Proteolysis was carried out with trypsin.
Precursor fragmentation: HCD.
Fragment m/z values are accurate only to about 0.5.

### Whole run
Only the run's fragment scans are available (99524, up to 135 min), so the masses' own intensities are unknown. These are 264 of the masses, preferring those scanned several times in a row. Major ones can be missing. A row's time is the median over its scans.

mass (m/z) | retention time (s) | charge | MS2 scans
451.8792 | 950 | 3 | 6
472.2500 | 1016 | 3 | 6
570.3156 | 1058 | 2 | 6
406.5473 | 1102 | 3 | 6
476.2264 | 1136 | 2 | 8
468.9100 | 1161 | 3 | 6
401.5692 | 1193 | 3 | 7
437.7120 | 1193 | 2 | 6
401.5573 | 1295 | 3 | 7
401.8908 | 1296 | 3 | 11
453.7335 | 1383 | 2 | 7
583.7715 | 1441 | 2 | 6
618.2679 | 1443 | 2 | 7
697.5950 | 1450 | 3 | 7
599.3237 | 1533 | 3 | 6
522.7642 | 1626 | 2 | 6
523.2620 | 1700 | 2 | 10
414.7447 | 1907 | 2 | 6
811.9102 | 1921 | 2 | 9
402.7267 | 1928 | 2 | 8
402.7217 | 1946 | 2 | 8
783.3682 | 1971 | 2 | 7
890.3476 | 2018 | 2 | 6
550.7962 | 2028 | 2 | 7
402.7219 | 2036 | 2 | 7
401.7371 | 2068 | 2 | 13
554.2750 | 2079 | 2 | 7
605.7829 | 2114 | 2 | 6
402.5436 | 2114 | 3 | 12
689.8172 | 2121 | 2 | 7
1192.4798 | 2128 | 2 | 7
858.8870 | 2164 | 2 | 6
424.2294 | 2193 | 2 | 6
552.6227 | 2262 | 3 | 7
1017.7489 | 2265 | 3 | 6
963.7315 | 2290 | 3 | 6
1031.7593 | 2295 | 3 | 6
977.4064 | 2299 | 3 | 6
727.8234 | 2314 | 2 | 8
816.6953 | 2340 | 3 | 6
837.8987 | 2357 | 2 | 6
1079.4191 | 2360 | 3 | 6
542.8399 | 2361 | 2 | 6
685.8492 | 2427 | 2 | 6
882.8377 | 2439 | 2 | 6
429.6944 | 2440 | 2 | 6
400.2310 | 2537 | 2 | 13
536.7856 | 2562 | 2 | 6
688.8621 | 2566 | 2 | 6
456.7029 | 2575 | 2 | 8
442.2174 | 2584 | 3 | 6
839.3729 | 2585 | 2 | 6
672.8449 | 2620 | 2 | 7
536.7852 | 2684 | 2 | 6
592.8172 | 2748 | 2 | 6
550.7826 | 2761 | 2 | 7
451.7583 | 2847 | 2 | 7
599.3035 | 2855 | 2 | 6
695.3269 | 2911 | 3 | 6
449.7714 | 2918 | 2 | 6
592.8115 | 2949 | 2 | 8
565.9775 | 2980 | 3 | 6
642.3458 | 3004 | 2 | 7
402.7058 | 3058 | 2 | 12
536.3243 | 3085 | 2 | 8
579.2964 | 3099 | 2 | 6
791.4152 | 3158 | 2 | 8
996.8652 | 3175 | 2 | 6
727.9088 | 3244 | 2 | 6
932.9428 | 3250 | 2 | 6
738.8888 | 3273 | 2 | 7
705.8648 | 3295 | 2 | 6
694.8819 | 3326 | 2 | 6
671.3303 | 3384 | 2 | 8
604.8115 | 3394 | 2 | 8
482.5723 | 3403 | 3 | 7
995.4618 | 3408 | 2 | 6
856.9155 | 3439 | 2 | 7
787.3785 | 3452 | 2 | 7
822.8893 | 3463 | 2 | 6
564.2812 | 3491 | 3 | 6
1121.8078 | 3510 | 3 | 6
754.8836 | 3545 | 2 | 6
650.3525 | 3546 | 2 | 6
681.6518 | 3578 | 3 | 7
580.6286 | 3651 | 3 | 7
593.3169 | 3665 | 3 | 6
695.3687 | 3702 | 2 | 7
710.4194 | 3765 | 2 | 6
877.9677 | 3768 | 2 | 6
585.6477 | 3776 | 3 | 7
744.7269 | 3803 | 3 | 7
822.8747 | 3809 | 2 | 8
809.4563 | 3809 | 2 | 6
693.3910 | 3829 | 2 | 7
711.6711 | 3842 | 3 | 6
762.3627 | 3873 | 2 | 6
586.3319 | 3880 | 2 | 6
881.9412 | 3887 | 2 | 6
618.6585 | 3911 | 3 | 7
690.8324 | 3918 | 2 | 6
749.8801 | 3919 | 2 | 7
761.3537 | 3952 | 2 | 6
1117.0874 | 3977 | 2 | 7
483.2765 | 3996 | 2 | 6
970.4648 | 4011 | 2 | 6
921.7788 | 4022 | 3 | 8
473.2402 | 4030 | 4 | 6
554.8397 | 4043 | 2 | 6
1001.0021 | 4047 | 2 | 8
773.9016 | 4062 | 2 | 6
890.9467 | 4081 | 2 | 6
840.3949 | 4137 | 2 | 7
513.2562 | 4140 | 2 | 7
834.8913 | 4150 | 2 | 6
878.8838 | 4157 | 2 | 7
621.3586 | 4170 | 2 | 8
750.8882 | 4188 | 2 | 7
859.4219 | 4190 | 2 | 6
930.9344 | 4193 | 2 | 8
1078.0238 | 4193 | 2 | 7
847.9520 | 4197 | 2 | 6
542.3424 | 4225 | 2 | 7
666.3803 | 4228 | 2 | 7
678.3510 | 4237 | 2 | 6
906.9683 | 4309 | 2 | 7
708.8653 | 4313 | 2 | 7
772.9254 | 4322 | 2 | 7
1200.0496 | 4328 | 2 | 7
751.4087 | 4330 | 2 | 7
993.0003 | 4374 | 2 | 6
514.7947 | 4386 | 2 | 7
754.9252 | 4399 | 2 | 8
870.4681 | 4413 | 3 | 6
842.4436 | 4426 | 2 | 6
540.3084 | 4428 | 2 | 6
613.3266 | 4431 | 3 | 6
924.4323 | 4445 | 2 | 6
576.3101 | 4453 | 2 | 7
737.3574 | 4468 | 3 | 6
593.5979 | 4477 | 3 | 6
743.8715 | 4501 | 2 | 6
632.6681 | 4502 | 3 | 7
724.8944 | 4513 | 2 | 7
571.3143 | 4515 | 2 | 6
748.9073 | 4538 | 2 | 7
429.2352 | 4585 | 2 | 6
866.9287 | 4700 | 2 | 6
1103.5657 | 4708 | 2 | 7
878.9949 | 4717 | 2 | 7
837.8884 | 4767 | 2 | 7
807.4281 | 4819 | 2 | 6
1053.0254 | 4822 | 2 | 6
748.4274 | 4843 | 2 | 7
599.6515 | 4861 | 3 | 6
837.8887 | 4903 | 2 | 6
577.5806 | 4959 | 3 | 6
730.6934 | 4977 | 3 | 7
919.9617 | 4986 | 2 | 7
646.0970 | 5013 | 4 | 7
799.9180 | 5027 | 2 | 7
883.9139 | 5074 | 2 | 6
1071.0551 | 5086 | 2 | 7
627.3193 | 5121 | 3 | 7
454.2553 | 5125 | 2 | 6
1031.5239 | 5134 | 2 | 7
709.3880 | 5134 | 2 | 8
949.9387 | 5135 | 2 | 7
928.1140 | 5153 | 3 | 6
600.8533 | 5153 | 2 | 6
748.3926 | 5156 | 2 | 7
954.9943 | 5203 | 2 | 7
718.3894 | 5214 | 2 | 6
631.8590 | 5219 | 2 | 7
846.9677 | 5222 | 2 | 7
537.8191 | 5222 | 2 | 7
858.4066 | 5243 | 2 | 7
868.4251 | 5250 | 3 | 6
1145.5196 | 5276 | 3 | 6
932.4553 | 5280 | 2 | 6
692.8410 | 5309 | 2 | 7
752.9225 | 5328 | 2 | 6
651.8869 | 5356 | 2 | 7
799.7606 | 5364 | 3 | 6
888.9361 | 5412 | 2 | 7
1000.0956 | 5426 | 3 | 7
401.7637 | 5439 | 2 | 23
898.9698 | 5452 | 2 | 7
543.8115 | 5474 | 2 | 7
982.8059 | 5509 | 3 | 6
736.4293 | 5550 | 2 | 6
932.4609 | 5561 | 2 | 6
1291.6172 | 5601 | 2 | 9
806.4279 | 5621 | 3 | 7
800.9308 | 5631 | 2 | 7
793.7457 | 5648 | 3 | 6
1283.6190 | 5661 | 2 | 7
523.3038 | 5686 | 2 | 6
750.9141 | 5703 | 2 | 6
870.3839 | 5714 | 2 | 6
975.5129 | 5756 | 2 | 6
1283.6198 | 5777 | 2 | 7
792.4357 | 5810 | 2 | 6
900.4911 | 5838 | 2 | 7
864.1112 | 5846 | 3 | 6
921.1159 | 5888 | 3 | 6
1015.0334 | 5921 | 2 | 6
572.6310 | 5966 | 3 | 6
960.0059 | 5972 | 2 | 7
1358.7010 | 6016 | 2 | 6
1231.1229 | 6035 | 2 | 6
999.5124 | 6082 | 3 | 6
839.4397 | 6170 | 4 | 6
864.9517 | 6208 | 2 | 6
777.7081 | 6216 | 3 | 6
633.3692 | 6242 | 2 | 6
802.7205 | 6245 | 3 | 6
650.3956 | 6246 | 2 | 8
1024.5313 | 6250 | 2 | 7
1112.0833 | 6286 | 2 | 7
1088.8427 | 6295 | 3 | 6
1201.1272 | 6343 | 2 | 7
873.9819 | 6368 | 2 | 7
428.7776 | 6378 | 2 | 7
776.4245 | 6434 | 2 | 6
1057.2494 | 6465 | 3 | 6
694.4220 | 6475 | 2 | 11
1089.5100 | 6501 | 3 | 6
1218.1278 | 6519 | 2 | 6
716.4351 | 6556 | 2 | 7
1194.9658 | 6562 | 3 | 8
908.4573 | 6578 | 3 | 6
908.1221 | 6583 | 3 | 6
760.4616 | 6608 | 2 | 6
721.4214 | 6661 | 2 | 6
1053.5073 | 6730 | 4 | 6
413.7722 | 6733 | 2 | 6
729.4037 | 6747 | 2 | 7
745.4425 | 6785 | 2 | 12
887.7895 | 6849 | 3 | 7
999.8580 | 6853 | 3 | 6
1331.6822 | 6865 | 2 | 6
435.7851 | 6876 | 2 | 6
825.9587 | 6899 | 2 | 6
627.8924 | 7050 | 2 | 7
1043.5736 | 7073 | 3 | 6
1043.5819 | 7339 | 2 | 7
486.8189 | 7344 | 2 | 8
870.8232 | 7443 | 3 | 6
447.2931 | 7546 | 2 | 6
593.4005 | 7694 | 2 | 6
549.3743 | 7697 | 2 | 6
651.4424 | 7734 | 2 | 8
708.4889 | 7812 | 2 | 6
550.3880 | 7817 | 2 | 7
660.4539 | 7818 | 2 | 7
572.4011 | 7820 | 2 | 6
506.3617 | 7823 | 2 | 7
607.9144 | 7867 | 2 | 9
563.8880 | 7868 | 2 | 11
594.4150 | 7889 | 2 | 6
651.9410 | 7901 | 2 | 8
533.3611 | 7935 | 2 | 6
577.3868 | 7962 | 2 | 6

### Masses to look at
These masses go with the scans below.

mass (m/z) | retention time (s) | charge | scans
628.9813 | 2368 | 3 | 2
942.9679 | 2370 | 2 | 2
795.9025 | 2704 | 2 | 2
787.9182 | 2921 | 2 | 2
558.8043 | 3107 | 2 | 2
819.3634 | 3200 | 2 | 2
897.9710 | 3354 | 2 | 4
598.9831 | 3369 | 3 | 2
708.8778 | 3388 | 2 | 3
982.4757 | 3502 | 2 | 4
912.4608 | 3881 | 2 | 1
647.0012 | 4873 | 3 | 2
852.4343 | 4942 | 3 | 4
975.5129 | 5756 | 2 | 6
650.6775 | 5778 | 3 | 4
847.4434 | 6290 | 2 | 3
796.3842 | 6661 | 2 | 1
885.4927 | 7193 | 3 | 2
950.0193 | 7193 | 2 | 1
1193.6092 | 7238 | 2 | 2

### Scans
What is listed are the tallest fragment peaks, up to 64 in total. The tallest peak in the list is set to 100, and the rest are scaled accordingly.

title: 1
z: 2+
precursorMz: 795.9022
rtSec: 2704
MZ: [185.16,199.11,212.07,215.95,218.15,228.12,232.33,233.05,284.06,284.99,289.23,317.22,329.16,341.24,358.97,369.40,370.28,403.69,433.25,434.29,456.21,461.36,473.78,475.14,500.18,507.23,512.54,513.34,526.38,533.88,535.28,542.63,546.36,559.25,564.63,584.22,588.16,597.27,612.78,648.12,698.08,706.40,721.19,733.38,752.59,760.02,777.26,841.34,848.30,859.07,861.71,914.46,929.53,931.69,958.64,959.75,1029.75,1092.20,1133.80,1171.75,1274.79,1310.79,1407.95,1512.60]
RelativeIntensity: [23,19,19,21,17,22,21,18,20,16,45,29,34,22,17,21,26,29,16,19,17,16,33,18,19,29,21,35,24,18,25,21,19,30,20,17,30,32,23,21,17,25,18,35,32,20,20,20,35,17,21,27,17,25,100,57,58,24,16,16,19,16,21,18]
ID: ASGTSASAPADSTLNLK (high)
Peak labels:
* 958.64 = y9
* 1029.75 = y10
* 959.75 = y9 isotope
* 289.23 = a4
* 588.16 = y5
* 317.22 = b4
* 215.95 = b3
* 861.71 = y8
* 1274.79 = y13
* 475.14 = b6

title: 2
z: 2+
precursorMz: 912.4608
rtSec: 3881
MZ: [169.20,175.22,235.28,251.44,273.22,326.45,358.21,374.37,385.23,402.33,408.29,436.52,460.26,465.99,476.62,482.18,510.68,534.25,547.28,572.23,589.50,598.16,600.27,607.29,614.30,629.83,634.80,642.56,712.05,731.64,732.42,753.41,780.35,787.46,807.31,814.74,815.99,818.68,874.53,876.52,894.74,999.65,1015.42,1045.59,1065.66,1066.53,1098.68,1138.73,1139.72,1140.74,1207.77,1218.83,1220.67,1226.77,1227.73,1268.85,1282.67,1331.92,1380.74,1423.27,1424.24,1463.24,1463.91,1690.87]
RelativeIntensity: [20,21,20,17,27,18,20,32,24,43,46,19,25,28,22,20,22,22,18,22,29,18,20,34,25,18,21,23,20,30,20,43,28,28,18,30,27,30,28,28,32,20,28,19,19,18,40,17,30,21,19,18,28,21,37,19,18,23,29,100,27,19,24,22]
ID: TNGEPVSGTYSGVVTLSR (fairly high)
Peak labels:
* 402.33 = b4
* 374.37 = a4
* 1139.72 = y11
* 818.68 = y8
* 731.64 = y7
* 273.22 = b3
* 385.23 = b4-NH3
* 1226.77 = y12
* 175.22 = y1
* 1140.74 = y11 isotope
* 712.05 = y14 2+
* 1065.66 = y10-NH3 or a11

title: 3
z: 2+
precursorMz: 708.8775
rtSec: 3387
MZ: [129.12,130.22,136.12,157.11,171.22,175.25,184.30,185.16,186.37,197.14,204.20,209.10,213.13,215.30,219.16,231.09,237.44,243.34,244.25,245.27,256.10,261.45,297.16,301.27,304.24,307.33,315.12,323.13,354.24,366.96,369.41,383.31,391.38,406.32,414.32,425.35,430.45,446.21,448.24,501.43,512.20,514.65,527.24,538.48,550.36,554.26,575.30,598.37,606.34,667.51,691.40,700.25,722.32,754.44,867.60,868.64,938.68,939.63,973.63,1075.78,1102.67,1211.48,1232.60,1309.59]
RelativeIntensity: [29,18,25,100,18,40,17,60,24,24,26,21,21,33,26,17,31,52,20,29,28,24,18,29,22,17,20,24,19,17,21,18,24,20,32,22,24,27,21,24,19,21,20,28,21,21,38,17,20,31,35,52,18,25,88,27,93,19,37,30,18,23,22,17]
ID: ELVHAISYTVER (high)
Peak labels:
* 938.68 = y8
* 867.60 = y7
* 700.25 = p-H2O 2+
* 243.34 = b2
* 175.25 = y1
* 215.30 = a2
* 667.51 = y5
* 1075.78 = y9
* 538.48 = y9 2+
* 868.64 = y7 isotope
* 136.12 = imm Y
* 754.44 = y6
* 304.24 = y2
* 550.36 = b5
* 939.63 = y8 isotope

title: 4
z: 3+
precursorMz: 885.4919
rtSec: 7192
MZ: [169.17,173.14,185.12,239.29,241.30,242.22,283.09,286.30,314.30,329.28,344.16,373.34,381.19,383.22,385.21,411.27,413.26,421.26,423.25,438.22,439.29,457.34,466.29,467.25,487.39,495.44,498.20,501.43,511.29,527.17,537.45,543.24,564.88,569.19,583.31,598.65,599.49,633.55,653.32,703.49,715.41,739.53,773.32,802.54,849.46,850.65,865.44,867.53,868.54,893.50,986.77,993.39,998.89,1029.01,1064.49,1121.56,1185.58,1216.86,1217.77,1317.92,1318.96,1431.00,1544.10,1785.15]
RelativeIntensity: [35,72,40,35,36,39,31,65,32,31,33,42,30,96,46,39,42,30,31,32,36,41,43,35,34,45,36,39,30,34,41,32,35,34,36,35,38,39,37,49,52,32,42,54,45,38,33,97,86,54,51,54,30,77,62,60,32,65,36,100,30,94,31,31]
ID: TALQNAASIGALILTTEAIVSDKPEK (high)
Peak labels:
* 1317.92 = y12
* 1431.00 = y13
* 1029.01 = y20 2+
* 173.14 = b2
* 1216.86 = y11
* 286.30 = b3
* 1064.49 = y21 2+
* 1121.56 = y22 2+
* 893.50 = y17 2+
* 993.39 = y19 2+
* 802.54 = y7
* 986.77 = y9
* 703.49 = y6
* 373.34 = y3
* 633.55 = y18 3+
* 501.43 = y4
* 599.49 = b6
* 1217.77 = y11 isotope
* 1185.58 = y23 2+
* 1785.15 = y17
* 1544.10 = y14
* 1318.96 = y12 isotope
* 998.89 = b11

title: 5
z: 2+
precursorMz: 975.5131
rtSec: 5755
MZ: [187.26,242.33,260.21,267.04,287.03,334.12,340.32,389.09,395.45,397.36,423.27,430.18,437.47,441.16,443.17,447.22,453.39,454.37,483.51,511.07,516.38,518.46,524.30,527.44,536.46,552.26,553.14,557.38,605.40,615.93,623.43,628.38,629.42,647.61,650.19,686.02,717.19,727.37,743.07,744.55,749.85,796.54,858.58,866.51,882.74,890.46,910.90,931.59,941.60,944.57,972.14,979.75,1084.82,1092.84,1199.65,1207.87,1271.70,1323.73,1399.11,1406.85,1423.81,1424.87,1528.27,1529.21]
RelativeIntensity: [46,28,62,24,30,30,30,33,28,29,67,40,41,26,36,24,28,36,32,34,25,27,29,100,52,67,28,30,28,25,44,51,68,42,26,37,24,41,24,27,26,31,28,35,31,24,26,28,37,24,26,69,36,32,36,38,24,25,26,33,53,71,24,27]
ID: TLAHEAQDLLDDTPAVLK (high)
Peak labels:
* 527.44 = y5
* 979.75 = b9
* 423.27 = b4
* 552.26 = b5
* 260.21 = y2
* 1423.81 = b13
* 628.38 = y6
* 187.26 = a2
* 623.43 = b6
* 430.18 = y4
* 1207.87 = b11
* 1199.65 = y11
* 1084.82 = y10
* 866.51 = b8
* 1092.84 = b10
* 796.54 = b15 2+
* 524.30 = a5
* 605.40 = b6-H2O
* 553.14 = b5 isotope
* 242.33 = y2-H2O
* 858.58 = y8
* 395.45 = a4
* 1399.11 = y13

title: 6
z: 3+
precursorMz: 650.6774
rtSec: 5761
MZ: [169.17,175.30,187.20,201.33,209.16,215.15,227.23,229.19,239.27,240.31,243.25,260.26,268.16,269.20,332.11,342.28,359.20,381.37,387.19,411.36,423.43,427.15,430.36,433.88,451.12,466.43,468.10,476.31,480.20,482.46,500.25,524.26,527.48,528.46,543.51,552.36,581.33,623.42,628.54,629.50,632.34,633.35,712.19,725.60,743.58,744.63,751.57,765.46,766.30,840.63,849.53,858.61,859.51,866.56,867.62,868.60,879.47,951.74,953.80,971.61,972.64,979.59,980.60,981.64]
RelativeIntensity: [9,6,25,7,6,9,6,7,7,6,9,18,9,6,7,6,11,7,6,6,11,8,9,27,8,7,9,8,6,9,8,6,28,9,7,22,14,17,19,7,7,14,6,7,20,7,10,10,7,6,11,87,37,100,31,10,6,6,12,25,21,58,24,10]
The same neutral mass as scan 5, at another charge and at about the same time. Recurring here: scan 5's b6, b8, b9, y2, y4, y5, y6 and y8.
ID: TLAHEAQDLLDDTPAVLK (high)
Peak labels:
* 866.56 = b8
* 858.61 = y8
* 979.59 = b9
* 859.51 = y8 isotope
* 867.62 = b8 isotope
* 527.48 = y5
* 433.88 = b8 2+
* 971.61 = y9
* 187.20 = a2
* 980.60 = b9 isotope
* 552.36 = b5
* 743.58 = y7
* 628.54 = y6
* 260.26 = y2
* 623.42 = b6
* 849.53 = b8-NH3
* 423.43 = b4
* 751.57 = b7
* 528.46 = y5 isotope
* 430.36 = y4
* 243.25 = y2-NH3
* 215.15 = b2
* 725.60 = y7-H2O
* 629.50 = y6 isotope
* 744.63 = y7 isotope
* 840.63 = y8-H2O

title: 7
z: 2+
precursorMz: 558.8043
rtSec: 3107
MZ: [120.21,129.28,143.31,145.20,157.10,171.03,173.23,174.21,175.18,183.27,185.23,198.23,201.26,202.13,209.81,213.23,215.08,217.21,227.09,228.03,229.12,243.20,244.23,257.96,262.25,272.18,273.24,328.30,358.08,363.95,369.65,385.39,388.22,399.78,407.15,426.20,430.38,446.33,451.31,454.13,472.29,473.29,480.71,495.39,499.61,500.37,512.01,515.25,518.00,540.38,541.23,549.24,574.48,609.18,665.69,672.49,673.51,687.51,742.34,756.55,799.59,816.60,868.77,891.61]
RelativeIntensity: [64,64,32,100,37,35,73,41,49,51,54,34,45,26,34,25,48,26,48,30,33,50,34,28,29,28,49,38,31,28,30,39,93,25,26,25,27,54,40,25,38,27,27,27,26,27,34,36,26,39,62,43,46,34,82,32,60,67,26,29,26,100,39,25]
ID: SGGVELQALSR (high)
Peak labels:
* 145.20 = b2
* 816.60 = y7
* 687.51 = y6
* 446.33 = y4
* 175.18 = y1
* 574.48 = y5
* 262.25 = y2
* 430.38 = b5
* 799.59 = y7-NH3
* 742.34 = b8

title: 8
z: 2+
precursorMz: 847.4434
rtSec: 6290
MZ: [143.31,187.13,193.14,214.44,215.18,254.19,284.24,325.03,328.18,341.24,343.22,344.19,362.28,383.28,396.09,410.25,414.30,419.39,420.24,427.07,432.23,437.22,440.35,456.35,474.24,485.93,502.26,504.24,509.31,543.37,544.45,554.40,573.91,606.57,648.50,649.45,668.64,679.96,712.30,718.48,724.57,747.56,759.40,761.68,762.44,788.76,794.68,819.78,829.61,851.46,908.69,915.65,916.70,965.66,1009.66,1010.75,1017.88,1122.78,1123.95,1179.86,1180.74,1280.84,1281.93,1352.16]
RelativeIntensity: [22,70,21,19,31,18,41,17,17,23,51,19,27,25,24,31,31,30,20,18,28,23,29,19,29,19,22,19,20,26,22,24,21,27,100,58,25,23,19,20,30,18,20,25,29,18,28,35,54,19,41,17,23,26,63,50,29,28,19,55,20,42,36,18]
ID: DVQATGLTFLPADAFK (high)
Peak labels:
* 648.50 = y6
* 187.13 = a2
* 1009.66 = y9
* 1179.86 = y11
* 343.22 = b3
* 1010.75 = y9 isotope
* 1280.84 = y12
* 908.69 = y8
* 1281.93 = y12 isotope
* 215.18 = b2
* 414.30 = b4
* 1122.78 = y10
* 761.68 = y7
* 554.40 = b6-H2O
* 1180.74 = y11 isotope
* 1123.95 = y10 isotope
* 915.65 = b9-H2O

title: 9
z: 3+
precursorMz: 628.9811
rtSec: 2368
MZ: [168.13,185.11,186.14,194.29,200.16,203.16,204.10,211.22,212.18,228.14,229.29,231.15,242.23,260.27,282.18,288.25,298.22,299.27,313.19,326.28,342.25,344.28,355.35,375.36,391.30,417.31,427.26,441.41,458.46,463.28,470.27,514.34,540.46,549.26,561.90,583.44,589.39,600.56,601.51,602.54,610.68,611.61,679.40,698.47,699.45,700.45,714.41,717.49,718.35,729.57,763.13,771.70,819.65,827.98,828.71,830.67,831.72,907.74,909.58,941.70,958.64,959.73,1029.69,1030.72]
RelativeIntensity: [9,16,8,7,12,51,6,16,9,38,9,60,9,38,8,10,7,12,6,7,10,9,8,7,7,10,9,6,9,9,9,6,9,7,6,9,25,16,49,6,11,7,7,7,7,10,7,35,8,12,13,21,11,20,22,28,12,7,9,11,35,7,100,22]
ID: TELNNNQDQVKPEDLK (high)
Peak labels:
* 231.15 = b2
* 203.16 = a2
* 601.51 = y5
* 260.27 = y2
* 828.71 = y7
* 771.70 = y13 2+
* 827.98 = y14 2+
* 600.56 = y10 2+
* 729.57 = y6
* 583.44 = y5-H2O
* 458.46 = b4
* 344.28 = b3
* 242.23 = y2-H2O
* 714.41 = y12 2+
* 326.28 = b3-H2O
* 375.36 = y3
* 602.54 = y5 isotope
* 441.41 = b4-NH3

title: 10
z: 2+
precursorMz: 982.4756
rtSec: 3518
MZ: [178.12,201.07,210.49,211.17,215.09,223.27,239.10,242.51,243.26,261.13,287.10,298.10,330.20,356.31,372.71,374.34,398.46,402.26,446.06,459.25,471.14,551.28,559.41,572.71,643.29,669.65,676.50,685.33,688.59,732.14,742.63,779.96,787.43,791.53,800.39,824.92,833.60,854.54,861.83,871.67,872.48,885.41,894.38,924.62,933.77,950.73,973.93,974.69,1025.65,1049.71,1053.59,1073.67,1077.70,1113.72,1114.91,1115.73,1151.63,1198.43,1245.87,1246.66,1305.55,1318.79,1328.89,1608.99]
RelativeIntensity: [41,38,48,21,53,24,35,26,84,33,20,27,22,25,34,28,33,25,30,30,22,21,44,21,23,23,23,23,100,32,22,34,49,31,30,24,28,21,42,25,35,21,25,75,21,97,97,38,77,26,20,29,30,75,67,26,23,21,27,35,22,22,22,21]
ID: EILSEM(+15.99)GYTHVENAGGLK (high)
Peak labels:
* 688.59 = y7
* 973.93 = p-H2O 2+
* 243.26 = b2
* 1025.65 = y10
* 924.62 = y9
* 787.43 = y8
* 559.41 = y6
* 861.83 = y16 2+
* 374.34 = y4
* 1245.87 = y12
* 356.31 = b3
* 1608.99 = y15

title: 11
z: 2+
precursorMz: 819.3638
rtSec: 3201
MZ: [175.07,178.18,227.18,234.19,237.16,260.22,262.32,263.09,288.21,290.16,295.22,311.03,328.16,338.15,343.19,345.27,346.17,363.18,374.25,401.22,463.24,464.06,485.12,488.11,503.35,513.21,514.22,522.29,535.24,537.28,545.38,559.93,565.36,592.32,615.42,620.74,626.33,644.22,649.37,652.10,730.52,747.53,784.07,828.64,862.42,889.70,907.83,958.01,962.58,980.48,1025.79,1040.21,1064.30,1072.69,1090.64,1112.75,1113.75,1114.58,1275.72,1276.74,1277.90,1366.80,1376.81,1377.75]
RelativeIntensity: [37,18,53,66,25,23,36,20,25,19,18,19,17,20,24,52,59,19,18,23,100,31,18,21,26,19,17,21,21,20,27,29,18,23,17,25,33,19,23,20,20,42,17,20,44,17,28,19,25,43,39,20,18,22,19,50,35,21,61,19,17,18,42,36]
ID: NFTYSYDSTAAAGNR (high)
Peak labels:
* 234.19 = a2
* 1275.72 = y12
* 346.17 = y3
* 345.27 = b3-H2O
* 1112.75 = y11
* 862.42 = y9
* 1376.81 = y13
* 747.53 = y8
* 1025.79 = y10
* 175.07 = y1
* 262.32 = b2
* 1377.75 = y13 isotope
* 1113.75 = y11 isotope
* 730.52 = y8-NH3
* 363.18 = b3
* 1276.74 = y12 isotope
* 374.25 = y8 2+

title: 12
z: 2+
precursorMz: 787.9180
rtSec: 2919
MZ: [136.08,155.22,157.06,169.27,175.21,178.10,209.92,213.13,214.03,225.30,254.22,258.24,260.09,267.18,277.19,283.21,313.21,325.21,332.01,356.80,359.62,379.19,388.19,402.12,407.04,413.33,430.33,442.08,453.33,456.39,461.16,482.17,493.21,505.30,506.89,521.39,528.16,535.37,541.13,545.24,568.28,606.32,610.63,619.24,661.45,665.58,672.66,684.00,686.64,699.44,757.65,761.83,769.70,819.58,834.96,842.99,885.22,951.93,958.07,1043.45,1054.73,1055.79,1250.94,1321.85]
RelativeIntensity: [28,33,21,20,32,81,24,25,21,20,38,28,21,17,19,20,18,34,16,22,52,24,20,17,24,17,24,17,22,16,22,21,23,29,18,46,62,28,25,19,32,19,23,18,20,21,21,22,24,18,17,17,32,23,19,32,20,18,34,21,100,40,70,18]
ID: GPVAPVPGQGEGVPSAR (fairly high)
Peak labels:
* 1054.73 = y11
* 1250.94 = y13
* 528.16 = y11 2+
* 521.39 = b6
* 1055.79 = y11 isotope
* 254.22 = b3
* 325.21 = b4
* 155.22 = b2
* 175.21 = y1
* 430.33 = y4
* 661.45 = y14 2+
* 1321.85 = y14
* 413.33 = y4-NH3

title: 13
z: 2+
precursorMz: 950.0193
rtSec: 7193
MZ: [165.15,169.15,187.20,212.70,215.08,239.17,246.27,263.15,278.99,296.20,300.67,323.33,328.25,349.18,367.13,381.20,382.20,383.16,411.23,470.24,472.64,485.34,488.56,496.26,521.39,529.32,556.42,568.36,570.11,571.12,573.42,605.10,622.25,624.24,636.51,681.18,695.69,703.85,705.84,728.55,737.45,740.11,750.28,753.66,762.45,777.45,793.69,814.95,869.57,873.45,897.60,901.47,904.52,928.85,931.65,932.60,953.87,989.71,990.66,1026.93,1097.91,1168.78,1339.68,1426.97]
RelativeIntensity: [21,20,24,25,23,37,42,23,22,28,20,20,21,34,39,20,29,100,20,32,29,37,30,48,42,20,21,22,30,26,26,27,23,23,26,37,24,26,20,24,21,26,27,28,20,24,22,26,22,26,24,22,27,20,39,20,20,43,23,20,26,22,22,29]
ID: VGNPFDTAAVLQLIDVAR (fairly high)
Peak labels:
* 246.27 = y2
* 814.95 = y15 2+
* 873.45 = b9
* 1097.91 = y10
* 573.42 = y5
* 1168.78 = y11
* 328.25 = y3-NH3

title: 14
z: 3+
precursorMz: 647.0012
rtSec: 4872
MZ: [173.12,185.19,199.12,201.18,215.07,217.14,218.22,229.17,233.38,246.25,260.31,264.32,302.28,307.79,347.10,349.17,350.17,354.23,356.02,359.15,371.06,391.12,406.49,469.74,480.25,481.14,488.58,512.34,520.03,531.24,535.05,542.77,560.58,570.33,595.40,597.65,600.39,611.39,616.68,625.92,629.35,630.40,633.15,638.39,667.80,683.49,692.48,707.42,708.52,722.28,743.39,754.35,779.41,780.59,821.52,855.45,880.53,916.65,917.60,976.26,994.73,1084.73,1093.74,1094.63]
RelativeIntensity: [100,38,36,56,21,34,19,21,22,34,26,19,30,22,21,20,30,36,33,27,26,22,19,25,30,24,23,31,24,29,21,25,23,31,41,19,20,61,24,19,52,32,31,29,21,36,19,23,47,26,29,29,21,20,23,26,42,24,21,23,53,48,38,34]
ID: M(+15.99)GHIDLATPAAHIWYVK (high)
Peak labels:
* 1084.73 = y9
* 708.52 = y5
* 595.40 = y4
* 683.49 = b6
* 246.25 = y2
* 570.33 = b5
* 512.34 = b10 2+
* 743.39 = y13 2+
* 754.35 = b7
* 855.45 = b8
* 542.77 = y9 2+
* 616.68 = b12 2+
* 916.65 = y7

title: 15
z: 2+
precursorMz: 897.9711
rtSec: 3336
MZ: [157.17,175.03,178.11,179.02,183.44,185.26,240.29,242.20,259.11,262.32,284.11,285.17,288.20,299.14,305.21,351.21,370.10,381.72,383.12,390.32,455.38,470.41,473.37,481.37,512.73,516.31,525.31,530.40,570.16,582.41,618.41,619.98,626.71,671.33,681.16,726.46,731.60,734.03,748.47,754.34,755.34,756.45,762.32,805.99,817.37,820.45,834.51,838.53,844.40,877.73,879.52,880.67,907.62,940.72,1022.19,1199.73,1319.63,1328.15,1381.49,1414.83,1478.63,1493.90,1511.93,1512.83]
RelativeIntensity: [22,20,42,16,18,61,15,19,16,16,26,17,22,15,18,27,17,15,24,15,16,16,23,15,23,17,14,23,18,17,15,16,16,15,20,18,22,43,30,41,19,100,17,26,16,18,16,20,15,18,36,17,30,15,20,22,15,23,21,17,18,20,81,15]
ID: AIVPSGASTGSHEALELR (high)
Peak labels:
* 756.45 = y15 2+
* 1511.93 = y15
* 185.26 = b2
* 754.34 = b16 2+
* 805.99 = y16 2+
* 284.11 = b3
* 530.40 = y4
* 157.17 = a2 or y1-H2O
* 1199.73 = y11
* 288.20 = y2
* 175.03 = y1
* 1493.90 = y15-H2O
* 1414.83 = y14
* 1512.83 = y15 isotope
* 525.31 = b6

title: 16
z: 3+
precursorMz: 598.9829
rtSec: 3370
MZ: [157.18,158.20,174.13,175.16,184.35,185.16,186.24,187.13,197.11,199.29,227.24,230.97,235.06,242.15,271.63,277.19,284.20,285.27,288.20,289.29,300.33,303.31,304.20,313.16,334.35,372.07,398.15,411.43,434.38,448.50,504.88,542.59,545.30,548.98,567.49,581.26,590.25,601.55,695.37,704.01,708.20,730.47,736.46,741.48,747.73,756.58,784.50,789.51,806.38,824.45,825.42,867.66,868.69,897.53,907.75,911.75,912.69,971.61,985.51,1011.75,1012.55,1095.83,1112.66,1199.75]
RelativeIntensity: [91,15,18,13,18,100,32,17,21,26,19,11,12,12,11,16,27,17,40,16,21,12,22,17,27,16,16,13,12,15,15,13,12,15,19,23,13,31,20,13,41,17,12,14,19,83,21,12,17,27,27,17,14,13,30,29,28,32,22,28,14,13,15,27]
The same neutral mass as scan 15, in a different charge state. Recurring here: scan 15's b2, b3, y2, y11, y15 2+ and y16 2+.
ID: AIVPSGASTGSHEALELR (high)
Peak labels:
* 185.16 = b2
* 157.18 = a2 or y1-H2O
* 756.58 = y15 2+
* 708.20 = y14 2+
* 288.20 = y2
* 601.55 = y5
* 1011.75 = y9
* 1199.75 = y11
* 284.20 = b3
* 784.50 = b9
* 806.38 = y16 2+
* 867.66 = y7
* 730.47 = y6
* 504.88 = y15 3+
* 1112.66 = y10
* 1012.55 = y9 isotope
* 434.38 = y7 2+

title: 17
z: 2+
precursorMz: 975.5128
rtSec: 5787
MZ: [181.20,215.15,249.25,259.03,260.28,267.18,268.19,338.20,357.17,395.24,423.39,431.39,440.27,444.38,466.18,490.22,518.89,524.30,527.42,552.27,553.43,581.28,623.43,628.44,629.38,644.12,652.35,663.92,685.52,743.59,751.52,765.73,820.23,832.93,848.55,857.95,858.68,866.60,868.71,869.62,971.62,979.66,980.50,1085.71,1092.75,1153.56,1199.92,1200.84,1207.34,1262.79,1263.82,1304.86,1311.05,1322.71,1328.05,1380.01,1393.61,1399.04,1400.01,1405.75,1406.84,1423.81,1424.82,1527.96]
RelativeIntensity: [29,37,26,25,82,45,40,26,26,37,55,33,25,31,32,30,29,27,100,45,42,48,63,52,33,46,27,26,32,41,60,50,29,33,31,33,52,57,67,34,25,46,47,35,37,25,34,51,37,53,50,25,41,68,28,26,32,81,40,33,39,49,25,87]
The same precursor as scan 5. Recurring here: that scan's b10, b13, y2, y5, y6, y8, y11 and y13.
ID: TLAHEAQDLLDDTPAVLK (high)
Peak labels:
* 527.42 = y5
* 1527.96 = y14
* 260.28 = y2
* 1399.04 = y13
* 1322.71 = b12
* 868.71 = y16 2+
* 623.43 = b6
* 751.52 = b7
* 866.60 = b8
* 423.39 = b4
* 858.68 = y8
* 628.44 = y6
* 1423.81 = b13
* 979.66 = b9
* 552.27 = b5
* 743.59 = y7
* 1400.01 = y13 isotope
* 1092.75 = b10
* 215.15 = b2
* 1199.92 = y11
* 848.55 = b8-H2O
* 1328.05 = y12
* 524.30 = a5
* 971.62 = y9
* 1424.82 = b13 isotope
* 1304.86 = b12-H2O

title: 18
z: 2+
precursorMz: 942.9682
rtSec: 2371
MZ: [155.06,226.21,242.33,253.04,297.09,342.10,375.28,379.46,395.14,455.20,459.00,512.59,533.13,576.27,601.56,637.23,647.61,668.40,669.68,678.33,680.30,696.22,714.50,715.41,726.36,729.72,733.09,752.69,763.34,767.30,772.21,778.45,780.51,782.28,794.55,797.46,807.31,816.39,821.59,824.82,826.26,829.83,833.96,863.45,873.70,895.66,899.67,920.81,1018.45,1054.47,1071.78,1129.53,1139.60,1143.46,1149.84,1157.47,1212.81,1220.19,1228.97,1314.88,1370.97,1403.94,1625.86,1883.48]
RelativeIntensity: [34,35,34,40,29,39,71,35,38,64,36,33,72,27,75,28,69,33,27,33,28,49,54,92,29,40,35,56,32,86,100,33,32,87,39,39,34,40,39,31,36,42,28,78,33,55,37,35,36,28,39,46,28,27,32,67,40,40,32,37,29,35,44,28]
Same neutral mass as scan 9, in a different charge state and at about the same time. The peaks in common include scan 9's y3, y5, y6 and y12 2+.
ID: TELNNNQDQVKPEDLK (fairly high)
Peak labels:
* 601.56 = y5
* 375.28 = y3
* 714.50 = y12 2+
* 1625.86 = b14
* 729.72 = y6
* 797.46 = b7-NH3
* 1071.78 = y9
* 242.33 = y2-H2O
* 668.40 = b6-H2O
* 1139.60 = b10-NH3
* 669.68 = b6-NH3

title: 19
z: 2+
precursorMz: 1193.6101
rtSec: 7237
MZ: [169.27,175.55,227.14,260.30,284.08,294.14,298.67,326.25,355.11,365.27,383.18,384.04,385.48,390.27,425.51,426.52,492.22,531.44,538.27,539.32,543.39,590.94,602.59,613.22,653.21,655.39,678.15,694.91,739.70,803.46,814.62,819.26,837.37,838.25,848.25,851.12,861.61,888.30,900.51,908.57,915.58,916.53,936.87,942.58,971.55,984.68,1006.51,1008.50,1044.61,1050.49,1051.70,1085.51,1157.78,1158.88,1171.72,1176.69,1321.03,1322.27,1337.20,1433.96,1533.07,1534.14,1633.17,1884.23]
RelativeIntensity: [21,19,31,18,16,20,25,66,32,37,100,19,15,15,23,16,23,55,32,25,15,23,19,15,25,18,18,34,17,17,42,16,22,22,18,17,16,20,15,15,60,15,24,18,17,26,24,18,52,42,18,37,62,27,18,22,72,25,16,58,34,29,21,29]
ID: ENGVEPEVVLYLETPADAATLR (fairly high)
Peak labels:
* 383.18 = b4-NH3
* 1321.03 = y12
* 1157.78 = y11
* 915.58 = y9
* 1433.96 = y13
* 531.44 = y5
* 1044.61 = y10
* 814.62 = y8
* 1533.07 = y14
* 227.14 = b2-NH3
* 1534.14 = y14 isotope
* 1158.88 = y11 isotope
* 837.37 = b8-NH3
* 384.04 = b4-NH3 isotope
* 284.08 = b3-NH3
* 916.53 = y9 isotope

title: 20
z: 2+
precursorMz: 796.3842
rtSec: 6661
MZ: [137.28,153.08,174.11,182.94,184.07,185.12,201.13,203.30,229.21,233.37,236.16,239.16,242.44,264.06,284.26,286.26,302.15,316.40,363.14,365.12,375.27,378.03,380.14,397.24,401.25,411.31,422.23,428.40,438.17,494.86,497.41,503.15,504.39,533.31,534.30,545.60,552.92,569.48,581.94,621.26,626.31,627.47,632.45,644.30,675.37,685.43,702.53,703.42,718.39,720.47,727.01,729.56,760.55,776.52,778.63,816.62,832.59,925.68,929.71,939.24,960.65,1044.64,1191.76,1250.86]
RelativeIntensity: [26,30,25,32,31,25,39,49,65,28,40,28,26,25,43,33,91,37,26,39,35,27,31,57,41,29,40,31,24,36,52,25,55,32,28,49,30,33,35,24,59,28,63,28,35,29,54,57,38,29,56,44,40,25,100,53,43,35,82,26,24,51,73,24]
ID: DDAVFDLIAQEAER (high)
Peak labels:
* 302.15 = b3
* 929.71 = y8
* 1191.76 = y10
* 632.45 = y5
* 703.42 = y6
* 504.39 = y4
* 816.62 = y7
* 1044.64 = y9
* 203.30 = a2
* 284.26 = b3-H2O
* 401.25 = b4
* 375.27 = y3
* 685.43 = y6-H2O
* 776.52 = b7
* 960.65 = b9

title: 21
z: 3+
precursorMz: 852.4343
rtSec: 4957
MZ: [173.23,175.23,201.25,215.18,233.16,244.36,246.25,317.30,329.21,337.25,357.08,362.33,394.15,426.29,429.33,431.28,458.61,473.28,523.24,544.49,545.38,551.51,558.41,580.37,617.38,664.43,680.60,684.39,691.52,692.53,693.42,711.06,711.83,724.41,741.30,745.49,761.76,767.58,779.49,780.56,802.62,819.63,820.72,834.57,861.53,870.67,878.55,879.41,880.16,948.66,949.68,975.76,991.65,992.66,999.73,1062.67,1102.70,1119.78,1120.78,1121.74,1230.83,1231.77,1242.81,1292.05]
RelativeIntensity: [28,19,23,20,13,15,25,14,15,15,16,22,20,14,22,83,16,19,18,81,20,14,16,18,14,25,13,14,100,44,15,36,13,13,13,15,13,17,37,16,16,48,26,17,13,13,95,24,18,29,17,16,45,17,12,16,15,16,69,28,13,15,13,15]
ID: AQC(+57.02)AINIESPNDKLNSNLN(+0.98)LVAR (low); or AQC(+57.02)AINIESPNDKLNSN(+0.98)LNLVAR (very low); or AQC(+57.02)AINIESPNDKLN(+0.98)SNLNLVAR (very low)
Peak labels, taking the likeliest candidate:
* 878.55 = b16 2+
* 431.28 = b4
* 544.49 = b5
* 819.63 = y15-H2O 2+
* 173.23 = y3 2+
* 246.25 = y2
* 545.38 = b5 isotope
* 175.23 = y1
* 458.61 = y4
* 1242.81 = y11 or y22 2+

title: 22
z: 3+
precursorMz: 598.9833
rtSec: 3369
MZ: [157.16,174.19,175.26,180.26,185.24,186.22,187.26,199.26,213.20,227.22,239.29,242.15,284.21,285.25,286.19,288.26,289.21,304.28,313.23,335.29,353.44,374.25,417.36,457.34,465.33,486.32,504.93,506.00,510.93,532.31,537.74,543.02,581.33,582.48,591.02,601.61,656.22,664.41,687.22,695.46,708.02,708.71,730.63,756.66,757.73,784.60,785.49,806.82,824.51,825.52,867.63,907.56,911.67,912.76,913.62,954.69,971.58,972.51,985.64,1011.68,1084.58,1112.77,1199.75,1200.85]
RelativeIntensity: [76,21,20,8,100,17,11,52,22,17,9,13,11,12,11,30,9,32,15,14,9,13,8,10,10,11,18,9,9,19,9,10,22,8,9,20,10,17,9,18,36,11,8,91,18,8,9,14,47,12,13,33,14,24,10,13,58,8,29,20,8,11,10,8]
The same neutral mass as scan 15, at another charge. Recurring here: that scan's b2, y1, y2, y11 and y15 2+.
ID: AIVPSGASTGSHEALELR (high)
Peak labels:
* 185.24 = b2
* 756.66 = y15 2+
* 157.16 = a2 or y1-H2O
* 708.02 = y14 2+
* 288.26 = y2
* 601.61 = y5
* 1011.68 = y9
* 175.26 = y1
* 664.41 = y13 2+
* 867.63 = y7
* 954.69 = y8
* 1112.77 = y10
* 1199.75 = y11
* 730.63 = y6
* 417.36 = y3
* 784.60 = b9
* 1200.85 = y11 isotope

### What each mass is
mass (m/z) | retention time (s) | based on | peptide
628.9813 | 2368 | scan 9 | TELNNNQDQVKPEDLK
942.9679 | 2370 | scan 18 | TELNNNQDQVKPEDLK
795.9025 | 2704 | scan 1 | ASGTSASAPADSTLNLK
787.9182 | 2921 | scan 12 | GPVAPVPGQGEGVPSAR
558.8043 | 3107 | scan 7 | SGGVELQALSR
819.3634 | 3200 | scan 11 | NFTYSYDSTAAAGNR
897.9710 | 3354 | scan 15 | AIVPSGASTGSHEALELR
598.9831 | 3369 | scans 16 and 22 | AIVPSGASTGSHEALELR
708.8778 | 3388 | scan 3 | ELVHAISYTVER
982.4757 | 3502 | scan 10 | EILSEM(+15.99)GYTHVENAGGLK
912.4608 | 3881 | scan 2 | TNGEPVSGTYSGVVTLSR
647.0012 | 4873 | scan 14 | M(+15.99)GHIDLATPAAHIWYVK
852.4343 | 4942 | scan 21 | AQC(+57.02)AINIESPNDKLNSNLN(+0.98)LVAR (site uncertain)
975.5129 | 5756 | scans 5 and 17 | TLAHEAQDLLDDTPAVLK
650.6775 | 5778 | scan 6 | TLAHEAQDLLDDTPAVLK
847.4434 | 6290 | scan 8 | DVQATGLTFLPADAFK
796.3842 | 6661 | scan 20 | DDAVFDLIAQEAER
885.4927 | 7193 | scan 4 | TALQNAASIGALILTTEAIVSDKPEK
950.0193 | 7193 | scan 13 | VGNPFDTAAVLQLIDVAR
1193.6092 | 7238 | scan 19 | ENGVEPEVVLYLETPADAATLR